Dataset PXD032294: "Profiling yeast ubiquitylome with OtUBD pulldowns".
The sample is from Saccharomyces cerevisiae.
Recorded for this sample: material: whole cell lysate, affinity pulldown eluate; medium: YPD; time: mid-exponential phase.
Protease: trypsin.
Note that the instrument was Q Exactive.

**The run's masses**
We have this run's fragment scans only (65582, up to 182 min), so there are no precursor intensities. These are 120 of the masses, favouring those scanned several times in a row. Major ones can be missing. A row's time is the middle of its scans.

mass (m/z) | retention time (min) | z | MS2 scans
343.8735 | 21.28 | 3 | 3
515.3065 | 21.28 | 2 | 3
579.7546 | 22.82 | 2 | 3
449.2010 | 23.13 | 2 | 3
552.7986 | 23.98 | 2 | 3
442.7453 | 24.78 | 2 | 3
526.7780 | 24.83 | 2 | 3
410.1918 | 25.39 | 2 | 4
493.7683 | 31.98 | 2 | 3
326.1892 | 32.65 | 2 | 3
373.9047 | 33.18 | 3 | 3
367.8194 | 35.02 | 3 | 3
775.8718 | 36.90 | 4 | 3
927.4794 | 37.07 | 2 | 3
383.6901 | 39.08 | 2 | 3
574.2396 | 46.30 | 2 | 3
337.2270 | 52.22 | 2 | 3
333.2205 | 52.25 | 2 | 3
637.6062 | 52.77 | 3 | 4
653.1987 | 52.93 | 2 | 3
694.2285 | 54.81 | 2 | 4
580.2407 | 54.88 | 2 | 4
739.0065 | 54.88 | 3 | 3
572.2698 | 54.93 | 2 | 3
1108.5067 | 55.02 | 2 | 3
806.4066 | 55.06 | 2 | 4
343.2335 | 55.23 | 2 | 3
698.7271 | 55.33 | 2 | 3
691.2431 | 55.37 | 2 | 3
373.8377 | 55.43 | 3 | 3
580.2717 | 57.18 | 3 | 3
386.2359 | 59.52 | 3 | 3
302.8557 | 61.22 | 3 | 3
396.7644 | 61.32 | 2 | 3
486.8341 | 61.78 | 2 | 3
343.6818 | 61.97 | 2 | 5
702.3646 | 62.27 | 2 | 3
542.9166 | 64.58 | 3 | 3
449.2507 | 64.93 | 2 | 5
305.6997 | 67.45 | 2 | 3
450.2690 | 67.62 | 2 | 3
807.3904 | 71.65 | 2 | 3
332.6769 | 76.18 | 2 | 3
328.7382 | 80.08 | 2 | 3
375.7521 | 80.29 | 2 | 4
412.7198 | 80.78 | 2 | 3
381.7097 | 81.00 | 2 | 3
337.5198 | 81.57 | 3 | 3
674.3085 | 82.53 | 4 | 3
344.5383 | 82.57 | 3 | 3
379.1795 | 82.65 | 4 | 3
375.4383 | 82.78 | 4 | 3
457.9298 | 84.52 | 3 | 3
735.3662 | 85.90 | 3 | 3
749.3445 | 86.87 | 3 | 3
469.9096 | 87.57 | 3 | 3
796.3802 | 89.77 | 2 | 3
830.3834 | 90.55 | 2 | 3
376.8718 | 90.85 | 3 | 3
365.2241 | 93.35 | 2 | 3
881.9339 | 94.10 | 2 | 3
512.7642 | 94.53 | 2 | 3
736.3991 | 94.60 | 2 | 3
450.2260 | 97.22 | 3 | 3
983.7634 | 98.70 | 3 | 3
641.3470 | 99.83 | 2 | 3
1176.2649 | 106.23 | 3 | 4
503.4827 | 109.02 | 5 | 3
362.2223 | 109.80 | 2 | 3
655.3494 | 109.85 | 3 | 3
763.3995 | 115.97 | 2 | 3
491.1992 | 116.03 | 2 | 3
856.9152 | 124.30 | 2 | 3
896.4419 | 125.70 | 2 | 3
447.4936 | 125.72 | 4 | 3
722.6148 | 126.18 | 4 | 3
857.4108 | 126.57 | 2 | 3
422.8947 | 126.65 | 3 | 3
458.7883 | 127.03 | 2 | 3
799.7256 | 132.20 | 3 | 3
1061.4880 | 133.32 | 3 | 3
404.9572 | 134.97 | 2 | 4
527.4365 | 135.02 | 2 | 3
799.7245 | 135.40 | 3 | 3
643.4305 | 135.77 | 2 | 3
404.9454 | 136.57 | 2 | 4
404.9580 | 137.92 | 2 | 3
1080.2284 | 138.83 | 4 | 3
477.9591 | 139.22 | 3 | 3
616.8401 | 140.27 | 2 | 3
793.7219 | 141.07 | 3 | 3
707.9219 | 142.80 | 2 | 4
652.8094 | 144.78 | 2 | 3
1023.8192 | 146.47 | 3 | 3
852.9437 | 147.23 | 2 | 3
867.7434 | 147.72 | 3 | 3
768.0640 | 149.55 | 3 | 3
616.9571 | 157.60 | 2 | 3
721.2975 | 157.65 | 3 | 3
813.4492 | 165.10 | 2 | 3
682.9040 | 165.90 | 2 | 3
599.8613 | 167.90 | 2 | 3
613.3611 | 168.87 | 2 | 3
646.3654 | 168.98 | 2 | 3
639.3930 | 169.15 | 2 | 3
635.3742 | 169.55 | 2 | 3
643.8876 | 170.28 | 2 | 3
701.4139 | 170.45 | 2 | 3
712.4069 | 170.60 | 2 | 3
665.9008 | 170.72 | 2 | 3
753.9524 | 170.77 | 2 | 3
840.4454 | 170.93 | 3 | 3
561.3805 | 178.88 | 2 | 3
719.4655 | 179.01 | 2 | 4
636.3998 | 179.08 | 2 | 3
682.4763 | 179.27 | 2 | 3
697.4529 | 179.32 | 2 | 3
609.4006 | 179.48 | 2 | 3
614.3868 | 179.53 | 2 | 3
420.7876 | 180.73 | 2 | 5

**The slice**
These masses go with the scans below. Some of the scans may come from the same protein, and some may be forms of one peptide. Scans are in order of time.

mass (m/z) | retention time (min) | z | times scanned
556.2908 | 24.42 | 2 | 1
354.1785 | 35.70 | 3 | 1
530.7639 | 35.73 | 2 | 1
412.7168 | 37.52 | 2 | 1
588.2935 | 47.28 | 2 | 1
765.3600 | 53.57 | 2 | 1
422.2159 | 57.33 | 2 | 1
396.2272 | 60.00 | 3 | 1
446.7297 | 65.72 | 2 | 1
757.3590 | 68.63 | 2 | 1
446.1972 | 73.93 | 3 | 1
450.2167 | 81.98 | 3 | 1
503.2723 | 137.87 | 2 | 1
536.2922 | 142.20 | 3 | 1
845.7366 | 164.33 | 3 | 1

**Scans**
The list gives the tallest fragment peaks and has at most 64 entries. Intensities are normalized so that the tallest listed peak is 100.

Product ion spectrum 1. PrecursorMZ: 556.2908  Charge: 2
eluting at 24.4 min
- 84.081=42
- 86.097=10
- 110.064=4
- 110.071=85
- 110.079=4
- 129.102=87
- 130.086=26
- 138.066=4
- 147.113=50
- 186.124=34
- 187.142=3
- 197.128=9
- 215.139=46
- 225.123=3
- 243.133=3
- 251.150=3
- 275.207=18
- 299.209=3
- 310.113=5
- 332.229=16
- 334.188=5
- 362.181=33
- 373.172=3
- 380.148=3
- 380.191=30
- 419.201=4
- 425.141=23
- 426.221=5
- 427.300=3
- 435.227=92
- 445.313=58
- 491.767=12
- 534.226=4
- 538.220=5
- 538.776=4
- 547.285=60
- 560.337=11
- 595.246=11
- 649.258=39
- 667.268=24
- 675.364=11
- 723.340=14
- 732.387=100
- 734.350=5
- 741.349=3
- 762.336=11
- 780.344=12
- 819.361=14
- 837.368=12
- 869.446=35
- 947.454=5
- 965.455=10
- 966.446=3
Assigned peaks:
mz,ion
147.113,y1
275.207,y2
332.229,y3
445.313,y4
560.337,y5
675.364,y6
732.387,y7
869.446,y8
435.227,y8(2+)
491.767,y9(2+)
243.133,b2
380.191,b3
667.268,b6
780.344,b7
837.368,b8
965.455,b9
129.102,y1-H2O
130.086,y1-NH3
427.300,y4-H2O
426.221,y8-H2O(2+)
225.123,b2-H2O
362.181,b3-H2O
419.201,b4-H2O
534.226,b5-H2O
649.258,b6-H2O
762.336,b7-H2O
819.361,b8-H2O
947.454,b9-H2O
215.139,a2
547.285,precursor-H2O(2+)
186.124,int. GK
251.150,int. LH
299.209,int. IGK
310.113,int. HGD
425.141,int. HGDD
84.081,immonium K-NH3
86.097,immonium L/I
110.071,immonium H
Rank 1: ELHGDDIGKK (near certain)

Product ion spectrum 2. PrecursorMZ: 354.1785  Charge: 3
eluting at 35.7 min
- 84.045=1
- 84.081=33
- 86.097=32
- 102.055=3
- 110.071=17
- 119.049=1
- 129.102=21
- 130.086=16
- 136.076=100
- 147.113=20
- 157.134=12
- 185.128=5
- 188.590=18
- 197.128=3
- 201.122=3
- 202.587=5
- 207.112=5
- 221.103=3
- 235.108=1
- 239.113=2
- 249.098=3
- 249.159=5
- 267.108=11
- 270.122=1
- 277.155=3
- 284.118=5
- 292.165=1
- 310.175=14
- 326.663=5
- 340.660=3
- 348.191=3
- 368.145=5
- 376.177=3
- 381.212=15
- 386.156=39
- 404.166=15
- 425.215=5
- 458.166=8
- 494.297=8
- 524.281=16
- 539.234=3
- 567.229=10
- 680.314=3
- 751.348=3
Assigned peaks:
mz,ion
147.113,y1
310.175,y2
381.212,y3
494.297,y4
267.108,b2
404.166,b3
202.587,b3(2+)
567.229,b4
284.118,b4(2+)
680.314,b5
340.660,b5(2+)
751.348,b6
376.177,b6(2+)
129.102,y1-H2O
130.086,y1-NH3
292.165,y2-H2O
249.098,b2-H2O
386.156,b3-H2O
239.113,a2
539.234,a4
157.134,int. LA-CO
185.128,int. LA
207.112,int. AY-CO
235.108,int. AY
249.159,int. YL-CO
277.155,int. YL
348.191,int. YLA
84.045,immonium E-H2O
84.081,immonium K-NH3
86.097,immonium L/I
102.055,immonium E
110.071,immonium H
136.076,immonium Y
Rank 1: HEHYLAYK (near certain)

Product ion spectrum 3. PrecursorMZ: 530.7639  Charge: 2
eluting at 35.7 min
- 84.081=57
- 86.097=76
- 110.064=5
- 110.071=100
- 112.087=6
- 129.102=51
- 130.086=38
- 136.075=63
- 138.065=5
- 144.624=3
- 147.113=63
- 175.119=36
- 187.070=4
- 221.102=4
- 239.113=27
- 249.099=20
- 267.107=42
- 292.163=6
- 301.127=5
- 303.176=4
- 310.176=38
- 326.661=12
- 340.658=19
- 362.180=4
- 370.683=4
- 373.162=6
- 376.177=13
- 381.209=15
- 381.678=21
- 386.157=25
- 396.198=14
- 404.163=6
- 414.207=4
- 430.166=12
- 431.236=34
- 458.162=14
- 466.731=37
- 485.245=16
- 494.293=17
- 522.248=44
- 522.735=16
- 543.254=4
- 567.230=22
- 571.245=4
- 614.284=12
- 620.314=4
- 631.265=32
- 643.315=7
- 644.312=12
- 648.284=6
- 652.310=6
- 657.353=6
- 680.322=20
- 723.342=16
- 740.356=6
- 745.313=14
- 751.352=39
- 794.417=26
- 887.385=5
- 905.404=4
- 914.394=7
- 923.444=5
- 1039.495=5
Same neutral mass as scan 2, at another charge and at about the same time. Recurring here: that scan's b5, b5(2+), b6, b6(2+), y1, y2, y3 and y4.
Assigned peaks:
mz,ion
147.113,y1
310.176,y2
381.209,y3
494.293,y4
657.353,y5
794.417,y6
923.444,y7
267.107,b2
404.163,b3
567.230,b4
680.322,b5
340.658,b5(2+)
751.352,b6
376.177,b6(2+)
914.394,b7
129.102,y1-H2O
130.086,y1-NH3
292.163,y2-H2O
249.099,b2-H2O
386.157,b3-H2O
239.113,a2
522.248,precursor-NH3(2+)
301.127,int. HY
430.166,int. EHY
485.245,int. HYLA
543.254,int. EHYL
84.081,immonium K-NH3
86.097,immonium L/I
110.071,immonium H
136.075,immonium Y
Rank 1: HEHYLAYK (near certain)

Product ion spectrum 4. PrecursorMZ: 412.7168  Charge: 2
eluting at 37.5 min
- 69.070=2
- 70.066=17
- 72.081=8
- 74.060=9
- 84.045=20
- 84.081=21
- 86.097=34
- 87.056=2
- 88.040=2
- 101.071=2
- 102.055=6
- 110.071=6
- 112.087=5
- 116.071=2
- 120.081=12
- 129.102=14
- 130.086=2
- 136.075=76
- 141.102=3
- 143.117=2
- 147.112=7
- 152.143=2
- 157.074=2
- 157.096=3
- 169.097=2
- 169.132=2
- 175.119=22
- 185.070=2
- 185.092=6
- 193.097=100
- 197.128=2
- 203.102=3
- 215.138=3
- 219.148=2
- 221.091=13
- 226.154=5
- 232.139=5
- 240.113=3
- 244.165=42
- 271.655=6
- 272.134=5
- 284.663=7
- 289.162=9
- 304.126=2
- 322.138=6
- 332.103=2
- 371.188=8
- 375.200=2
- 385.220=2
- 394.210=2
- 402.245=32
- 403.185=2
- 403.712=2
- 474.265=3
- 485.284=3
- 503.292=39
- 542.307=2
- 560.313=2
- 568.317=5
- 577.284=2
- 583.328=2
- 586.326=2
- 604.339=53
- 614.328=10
Assigned peaks:
mz,ion
175.119,y1
289.162,y2
402.245,y3
503.292,y4
604.339,y5
221.091,b2
322.138,b3
272.134,y2-NH3
385.220,y3-NH3
485.284,y4-H2O
586.326,y5-H2O
375.200,y6-H2O(2+)
304.126,b3-H2O
193.097,a2
403.712,precursor-H2O(2+)
185.092,int. TT-H2O
197.128,int. TL-H2O
203.102,int. TT
215.138,int. TL
74.060,immonium T
86.097,immonium L/I
87.056,immonium N
112.087,immonium R-NH3
136.075,immonium Y
Rank 1: GYTTLNR (near certain)

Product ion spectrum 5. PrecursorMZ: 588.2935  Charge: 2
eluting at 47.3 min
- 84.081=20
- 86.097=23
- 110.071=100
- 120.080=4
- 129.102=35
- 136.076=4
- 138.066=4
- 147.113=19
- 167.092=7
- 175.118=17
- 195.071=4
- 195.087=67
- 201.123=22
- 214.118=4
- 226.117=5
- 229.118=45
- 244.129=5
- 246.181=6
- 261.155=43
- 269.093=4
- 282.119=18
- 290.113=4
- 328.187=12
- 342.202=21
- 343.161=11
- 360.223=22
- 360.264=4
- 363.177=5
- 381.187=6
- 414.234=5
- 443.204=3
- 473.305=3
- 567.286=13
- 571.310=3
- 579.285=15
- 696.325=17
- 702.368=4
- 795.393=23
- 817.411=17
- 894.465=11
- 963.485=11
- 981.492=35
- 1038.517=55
Assigned peaks:
mz,ion
175.118,y1
567.286,y5
696.325,y6
795.393,y7
894.465,y8
981.492,y9
1038.517,y10
195.087,b2
282.119,b3
381.187,b4
963.485,y9-H2O
363.177,b4-H2O
167.092,a2
579.285,precursor-H2O(2+)
201.123,int. VE-CO
226.117,int. GSV-H2O
229.118,int. VE
244.129,int. GSV
328.187,int. VVE
110.071,immonium H
120.080,immonium F
Rank 1: HGSVVETGSFR (near certain)

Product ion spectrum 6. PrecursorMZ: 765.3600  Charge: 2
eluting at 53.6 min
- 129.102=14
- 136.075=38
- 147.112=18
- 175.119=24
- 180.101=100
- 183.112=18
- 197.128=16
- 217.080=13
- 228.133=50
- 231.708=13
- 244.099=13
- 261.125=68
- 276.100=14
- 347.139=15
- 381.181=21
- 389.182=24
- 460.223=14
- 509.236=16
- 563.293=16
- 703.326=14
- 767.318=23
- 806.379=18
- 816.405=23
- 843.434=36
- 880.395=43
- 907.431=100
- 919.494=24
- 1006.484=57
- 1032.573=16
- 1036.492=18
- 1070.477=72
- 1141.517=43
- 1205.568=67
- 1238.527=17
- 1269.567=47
Assigned peaks:
mz,ion
175.119,y1
563.293,y4
806.379,y6
907.431,y7
1070.477,y8
1141.517,y9
1269.567,y10
261.125,b2
389.182,b3
460.223,b4
1006.484,y8-CH4SO
197.128,b2-CH4SO
276.100,int. M[Oxidation]Q
347.139,int. M[Oxidation]QA
136.075,immonium Y
Rank 1: LM[Oxidation]QAYTNEQM[Oxidation]LR (near certain)

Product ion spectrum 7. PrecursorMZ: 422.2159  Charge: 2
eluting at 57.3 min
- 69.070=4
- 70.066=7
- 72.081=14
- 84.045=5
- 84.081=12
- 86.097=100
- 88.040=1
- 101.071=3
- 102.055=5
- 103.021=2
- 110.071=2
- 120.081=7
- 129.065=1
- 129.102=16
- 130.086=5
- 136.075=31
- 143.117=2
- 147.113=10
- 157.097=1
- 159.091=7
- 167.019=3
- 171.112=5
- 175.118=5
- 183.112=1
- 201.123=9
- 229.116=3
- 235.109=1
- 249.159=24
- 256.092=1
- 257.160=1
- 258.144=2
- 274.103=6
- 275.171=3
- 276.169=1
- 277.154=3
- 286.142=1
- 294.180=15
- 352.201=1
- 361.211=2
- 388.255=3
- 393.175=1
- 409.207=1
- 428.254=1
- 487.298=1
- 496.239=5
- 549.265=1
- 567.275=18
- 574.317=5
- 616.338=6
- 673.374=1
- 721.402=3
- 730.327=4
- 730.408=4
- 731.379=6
Assigned peaks:
mz,ion
147.113,y1
294.180,y2
409.207,y3
496.239,y4
567.275,y5
277.154,b2
129.102,y1-H2O
130.086,y1-NH3
276.169,y2-H2O
549.265,y5-H2O
249.159,a2
235.109,int. YA
256.092,int. ASD-H2O
274.103,int. ASD
84.081,immonium K-NH3
86.097,immonium L/I
88.040,immonium D
120.081,immonium F
136.075,immonium Y
Rank 1: LYASDFK (near certain)

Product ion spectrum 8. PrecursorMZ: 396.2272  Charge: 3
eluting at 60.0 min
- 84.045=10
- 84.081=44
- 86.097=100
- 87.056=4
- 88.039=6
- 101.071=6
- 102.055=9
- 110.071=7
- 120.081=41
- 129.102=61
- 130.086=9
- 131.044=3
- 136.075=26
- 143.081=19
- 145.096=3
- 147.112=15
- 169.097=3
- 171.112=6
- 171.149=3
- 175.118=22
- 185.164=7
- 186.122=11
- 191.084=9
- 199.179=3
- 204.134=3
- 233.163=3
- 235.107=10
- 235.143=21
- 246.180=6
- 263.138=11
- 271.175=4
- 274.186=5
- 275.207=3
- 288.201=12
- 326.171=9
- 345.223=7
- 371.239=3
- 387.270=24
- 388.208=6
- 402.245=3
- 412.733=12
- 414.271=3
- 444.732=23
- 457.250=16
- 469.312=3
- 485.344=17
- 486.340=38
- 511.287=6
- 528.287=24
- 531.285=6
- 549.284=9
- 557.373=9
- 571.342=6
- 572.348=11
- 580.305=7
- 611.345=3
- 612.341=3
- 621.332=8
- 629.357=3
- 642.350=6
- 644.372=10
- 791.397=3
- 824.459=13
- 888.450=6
Assigned peaks:
mz,ion
175.118,y1
288.201,y2
402.245,y3
531.285,y4
644.372,y5
791.397,y6
888.450,y7
444.732,y7(2+)
171.112,b2
271.175,y2-NH3
824.459,y7-CH4SO
412.733,y7-CH4SO(2+)
528.287,y9-H2O(2+)
84.045,immonium E-H2O
84.081,immonium K-NH3
86.097,immonium L/I
87.056,immonium N
102.055,immonium E
Rank 1: IGKPM[Oxidation]IENLR (near certain)

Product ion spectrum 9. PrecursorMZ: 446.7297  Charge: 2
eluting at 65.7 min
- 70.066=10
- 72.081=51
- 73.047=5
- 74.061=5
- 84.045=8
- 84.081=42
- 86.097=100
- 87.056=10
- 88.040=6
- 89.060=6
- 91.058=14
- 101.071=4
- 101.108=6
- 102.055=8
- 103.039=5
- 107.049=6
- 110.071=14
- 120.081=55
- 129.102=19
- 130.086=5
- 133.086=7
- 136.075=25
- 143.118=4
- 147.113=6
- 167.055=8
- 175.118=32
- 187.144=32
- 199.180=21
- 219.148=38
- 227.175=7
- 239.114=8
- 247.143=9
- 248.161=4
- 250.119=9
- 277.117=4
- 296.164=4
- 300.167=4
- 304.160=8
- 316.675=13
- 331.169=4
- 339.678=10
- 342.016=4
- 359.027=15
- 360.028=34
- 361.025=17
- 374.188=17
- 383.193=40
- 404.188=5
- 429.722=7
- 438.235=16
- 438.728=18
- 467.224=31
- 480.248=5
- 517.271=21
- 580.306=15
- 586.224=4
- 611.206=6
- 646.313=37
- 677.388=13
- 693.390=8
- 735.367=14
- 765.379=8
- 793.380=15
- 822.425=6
Assigned peaks:
mz,ion
175.118,y1
404.188,y3
517.271,y4
646.313,y5
793.380,y6
247.143,b2
219.148,a2
72.081,immonium V
84.045,immonium E-H2O
86.097,immonium L/I
87.056,immonium N
88.040,immonium D
102.055,immonium E
120.081,immonium F
Rank 1: VFELNDR (near certain)

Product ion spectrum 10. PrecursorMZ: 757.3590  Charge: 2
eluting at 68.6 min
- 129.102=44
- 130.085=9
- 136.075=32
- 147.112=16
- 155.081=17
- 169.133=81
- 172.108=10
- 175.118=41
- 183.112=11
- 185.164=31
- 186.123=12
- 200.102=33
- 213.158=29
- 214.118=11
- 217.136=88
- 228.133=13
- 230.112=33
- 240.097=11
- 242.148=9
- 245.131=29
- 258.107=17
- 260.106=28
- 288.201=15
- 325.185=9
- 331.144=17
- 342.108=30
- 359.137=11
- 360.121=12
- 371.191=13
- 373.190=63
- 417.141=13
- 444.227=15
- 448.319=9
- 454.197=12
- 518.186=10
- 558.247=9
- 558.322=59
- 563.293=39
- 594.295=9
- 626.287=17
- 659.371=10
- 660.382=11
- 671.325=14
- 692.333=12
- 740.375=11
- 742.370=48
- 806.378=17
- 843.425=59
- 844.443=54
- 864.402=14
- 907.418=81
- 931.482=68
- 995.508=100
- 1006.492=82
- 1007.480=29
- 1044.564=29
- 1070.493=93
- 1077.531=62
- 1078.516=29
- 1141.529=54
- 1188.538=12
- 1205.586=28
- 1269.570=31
Against scan 6, the neutral mass is about 16.00 Da lighter. The peaks in common include that scan's y1, y4, y6, y7, y8, y9 and y10. Shifted by that mass: scan 6's b2 to 245.131, b3 to 373.190, b4 to 444.227.
Assigned peaks:
mz,ion
175.118,y1
288.201,y2
563.293,y4
692.333,y5
806.378,y6
907.418,y7
1070.493,y8
1141.529,y9
1269.570,y10
245.131,b2
373.190,b3
444.227,b4
843.425,y7-CH4SO
1006.492,y8-CH4SO
1077.531,y9-CH4SO
1205.586,y10-CH4SO
626.287,y10-H2O(2+)
217.136,a2
331.144,int. MQA
136.075,immonium Y
Rank 1: LMQAYTNEQM[Oxidation]LR (near certain)

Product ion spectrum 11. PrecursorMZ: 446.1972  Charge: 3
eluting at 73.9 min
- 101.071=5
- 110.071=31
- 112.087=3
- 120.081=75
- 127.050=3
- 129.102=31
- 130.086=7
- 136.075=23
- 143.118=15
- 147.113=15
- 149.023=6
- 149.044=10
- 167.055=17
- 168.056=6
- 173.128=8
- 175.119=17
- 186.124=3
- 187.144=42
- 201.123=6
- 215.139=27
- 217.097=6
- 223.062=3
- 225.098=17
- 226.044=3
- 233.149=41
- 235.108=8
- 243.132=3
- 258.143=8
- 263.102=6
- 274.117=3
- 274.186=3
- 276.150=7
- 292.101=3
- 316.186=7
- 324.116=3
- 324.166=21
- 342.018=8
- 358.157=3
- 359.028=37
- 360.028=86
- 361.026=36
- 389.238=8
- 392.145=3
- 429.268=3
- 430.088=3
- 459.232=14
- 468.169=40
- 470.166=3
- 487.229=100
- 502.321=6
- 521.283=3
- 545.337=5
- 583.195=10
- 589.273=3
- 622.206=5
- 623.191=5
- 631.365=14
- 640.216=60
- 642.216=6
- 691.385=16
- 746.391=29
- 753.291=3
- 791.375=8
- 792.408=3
Assigned peaks:
mz,ion
175.119,y1
324.116,y2
468.169,y4
583.195,y5
292.101,y5(2+)
640.216,y6
225.098,b2
324.166,b3
487.229,b4
622.206,y6-H2O
623.191,y6-NH3
459.232,a4
110.071,immonium H
112.087,immonium R-NH3
136.075,immonium Y
Rank 1: HSVYPLGN[Deamidated]GSC[Methylthio]R (near certain)

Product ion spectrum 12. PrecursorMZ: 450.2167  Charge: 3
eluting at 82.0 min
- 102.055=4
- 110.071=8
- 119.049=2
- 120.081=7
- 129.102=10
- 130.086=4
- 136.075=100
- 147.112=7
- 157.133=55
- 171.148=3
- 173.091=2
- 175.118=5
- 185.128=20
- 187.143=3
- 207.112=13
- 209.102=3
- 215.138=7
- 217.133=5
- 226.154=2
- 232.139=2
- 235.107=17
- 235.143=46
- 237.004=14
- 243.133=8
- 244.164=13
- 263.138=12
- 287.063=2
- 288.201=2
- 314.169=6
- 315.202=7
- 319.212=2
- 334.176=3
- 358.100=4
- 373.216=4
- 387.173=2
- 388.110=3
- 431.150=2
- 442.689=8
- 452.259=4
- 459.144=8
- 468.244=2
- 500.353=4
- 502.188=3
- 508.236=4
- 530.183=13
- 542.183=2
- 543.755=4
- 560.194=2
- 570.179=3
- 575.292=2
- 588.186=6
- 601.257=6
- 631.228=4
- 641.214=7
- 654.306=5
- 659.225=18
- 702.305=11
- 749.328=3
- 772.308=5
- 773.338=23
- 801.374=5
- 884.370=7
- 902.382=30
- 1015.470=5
Assigned peaks:
mz,ion
147.112,y1
244.164,y2
315.202,y3
452.259,y4
601.257,y5
702.305,y6
773.338,y7
387.173,y7(2+)
902.382,y8
1015.470,y9
508.236,y9(2+)
543.755,y10(2+)
263.138,b2
334.176,b3
129.102,y1-H2O
130.086,y1-NH3
226.154,y2-H2O
884.370,y8-H2O
442.689,y8-H2O(2+)
235.143,a2
157.133,int. AI-CO
173.091,int. AT
185.128,int. AI
207.112,int. YA-CO
209.102,int. HA
215.138,int. IE-CO
235.107,int. YA
243.133,int. IE
287.063,int. C[Methylthio]H
314.169,int. AIE
358.100,int. C[Methylthio]HA
388.110,int. TC[Methylthio]H
459.144,int. ATC[Methylthio]H
102.055,immonium E
110.071,immonium H
136.075,immonium Y
Rank 1: VYAIEATC[Methylthio]HAPK (near certain)

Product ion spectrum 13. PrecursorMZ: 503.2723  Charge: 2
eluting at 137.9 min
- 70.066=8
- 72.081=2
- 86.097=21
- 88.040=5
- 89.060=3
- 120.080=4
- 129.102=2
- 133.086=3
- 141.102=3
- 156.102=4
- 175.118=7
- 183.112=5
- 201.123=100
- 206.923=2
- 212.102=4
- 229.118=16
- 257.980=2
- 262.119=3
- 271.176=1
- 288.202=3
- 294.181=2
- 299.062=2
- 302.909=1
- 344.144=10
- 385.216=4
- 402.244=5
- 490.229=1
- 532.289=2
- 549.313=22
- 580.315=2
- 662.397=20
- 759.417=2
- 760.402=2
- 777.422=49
Assigned peaks:
mz,ion
175.118,y1
288.202,y2
402.244,y3
549.313,y4
662.397,y5
777.422,y6
229.118,b2
344.144,b3
271.176,y2-NH3
385.216,y3-NH3
532.289,y4-NH3
759.417,y6-H2O
760.402,y6-NH3
88.040,a1
201.123,a2
262.119,int. FN
490.229,int. DLFN
86.097,immonium L/I
120.080,immonium F
Rank 1: DIDLFNLR (near certain)

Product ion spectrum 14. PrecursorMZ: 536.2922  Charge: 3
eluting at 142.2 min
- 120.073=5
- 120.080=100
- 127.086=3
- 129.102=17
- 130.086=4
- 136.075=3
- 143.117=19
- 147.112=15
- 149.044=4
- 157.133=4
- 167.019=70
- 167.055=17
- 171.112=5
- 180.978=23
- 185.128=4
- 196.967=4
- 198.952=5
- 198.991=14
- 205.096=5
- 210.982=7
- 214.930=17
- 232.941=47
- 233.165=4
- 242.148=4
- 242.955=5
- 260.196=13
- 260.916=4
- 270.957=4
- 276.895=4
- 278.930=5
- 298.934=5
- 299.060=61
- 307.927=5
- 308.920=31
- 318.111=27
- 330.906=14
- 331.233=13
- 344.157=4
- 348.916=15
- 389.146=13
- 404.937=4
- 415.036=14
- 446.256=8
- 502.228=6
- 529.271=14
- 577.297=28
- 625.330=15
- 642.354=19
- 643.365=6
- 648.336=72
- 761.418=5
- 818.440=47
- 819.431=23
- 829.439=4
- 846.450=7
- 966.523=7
Assigned peaks:
mz,ion
147.112,y1
260.196,y2
331.233,y3
446.256,y4
577.297,y5
648.336,y6
761.418,y7
818.440,y8
529.271,b6
642.354,b7
846.450,b9
129.102,y1-H2O
130.086,y1-NH3
625.330,b7-NH3
242.148,int. GAL
318.111,int. AMD
344.157,int. NTGA
389.146,int. AMDA
120.080,immonium F
Rank 1: GKNTGALFGIAMDALK (near certain)

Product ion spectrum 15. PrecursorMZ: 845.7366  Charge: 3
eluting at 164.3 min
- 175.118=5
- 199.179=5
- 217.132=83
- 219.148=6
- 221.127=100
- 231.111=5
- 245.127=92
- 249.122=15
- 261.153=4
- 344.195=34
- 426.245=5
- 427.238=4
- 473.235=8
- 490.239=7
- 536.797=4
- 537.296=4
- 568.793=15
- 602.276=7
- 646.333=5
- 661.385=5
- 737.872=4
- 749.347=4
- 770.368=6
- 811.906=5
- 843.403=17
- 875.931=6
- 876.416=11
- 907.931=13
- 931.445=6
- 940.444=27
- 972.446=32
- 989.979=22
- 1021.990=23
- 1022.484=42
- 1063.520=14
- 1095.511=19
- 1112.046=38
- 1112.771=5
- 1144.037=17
Assigned peaks:
mz,ion
175.118,y1
490.239,y4
568.793,y9(2+)
843.403,y13(2+)
907.931,y14(2+)
972.446,y15(2+)
1095.511,y17(2+)
1144.037,y18(2+)
249.122,b2
426.245,y4-CH4SO
536.797,y9-CH4SO(2+)
875.931,y14-CH4SO(2+)
940.444,y15-CH4SO(2+)
1063.520,y17-CH4SO(2+)
1112.046,y18-CH4SO(2+)
231.111,b2-H2O
221.127,a2
344.195,int. PFV
473.235,int. PFVE
602.276,int. PFVEE
749.347,int. PFVEEF
537.296,y9-CH4SO(2+) iso1
Rank 1: TFPFVEEFTWDTLFERPAM[Oxidation]R (near certain)

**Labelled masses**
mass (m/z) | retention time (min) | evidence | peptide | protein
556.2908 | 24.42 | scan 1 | ELHGDDIGKK | ERG6
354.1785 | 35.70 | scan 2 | HEHYLAYK | ERG6
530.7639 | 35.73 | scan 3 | HEHYLAYK | ERG6
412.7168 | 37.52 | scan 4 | GYTTLNR | YIL108W
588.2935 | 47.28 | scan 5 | HGSVVETGSFR | MDL1
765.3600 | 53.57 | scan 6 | LM[Oxidation]QAYTNEQM[Oxidation]LR | YIL108W
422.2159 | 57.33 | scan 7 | LYASDFK | YEH2
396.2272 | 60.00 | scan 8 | IGKPM[Oxidation]IENLR | YEH2
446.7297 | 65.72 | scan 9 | VFELNDR | MDL1
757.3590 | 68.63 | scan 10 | LMQAYTNEQM[Oxidation]LR | YIL108W
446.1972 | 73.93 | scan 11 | HSVYPLGN[Deamidated]GSC[Methylthio]R | YIL108W
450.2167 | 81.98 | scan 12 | VYAIEATC[Methylthio]HAPK | ERG6
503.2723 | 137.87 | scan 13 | DIDLFNLR | YIL108W
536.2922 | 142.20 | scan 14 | GKNTGALFGIAMDALK | YIL108W
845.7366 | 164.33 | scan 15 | TFPFVEEFTWDTLFERPAM[Oxidation]R | YIL108W

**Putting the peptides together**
- Scans 1, 2, 3 and 12: 3 peptides of Sterol 24-C-methyltransferase ERG6 (ERG6, P25087). These scans cover residues 16-25, 107-114 and 191-202 of its 383 residues.
- Scans 4, 6, 10, 11, 13, 14 and 15: 6 peptides of Putative zinc metalloproteinase YIL108W (YIL108W, P40483). These scans cover residues 6-13, 137-148, 155-174, 203-218, 337-343 and 411-422 of its 696 residues.
- Scans 5 and 9: 2 peptides of ATP-dependent permease MDL1, mitochondrial (MDL1, P33310). These scans cover residues 406-412 and 648-658 of its 695 residues.
- Scans 7 and 8: 2 peptides of Sterol esterase 2 (YEH2, Q07950). These scans cover residues 303-309 and 524-533 of its 538 residues.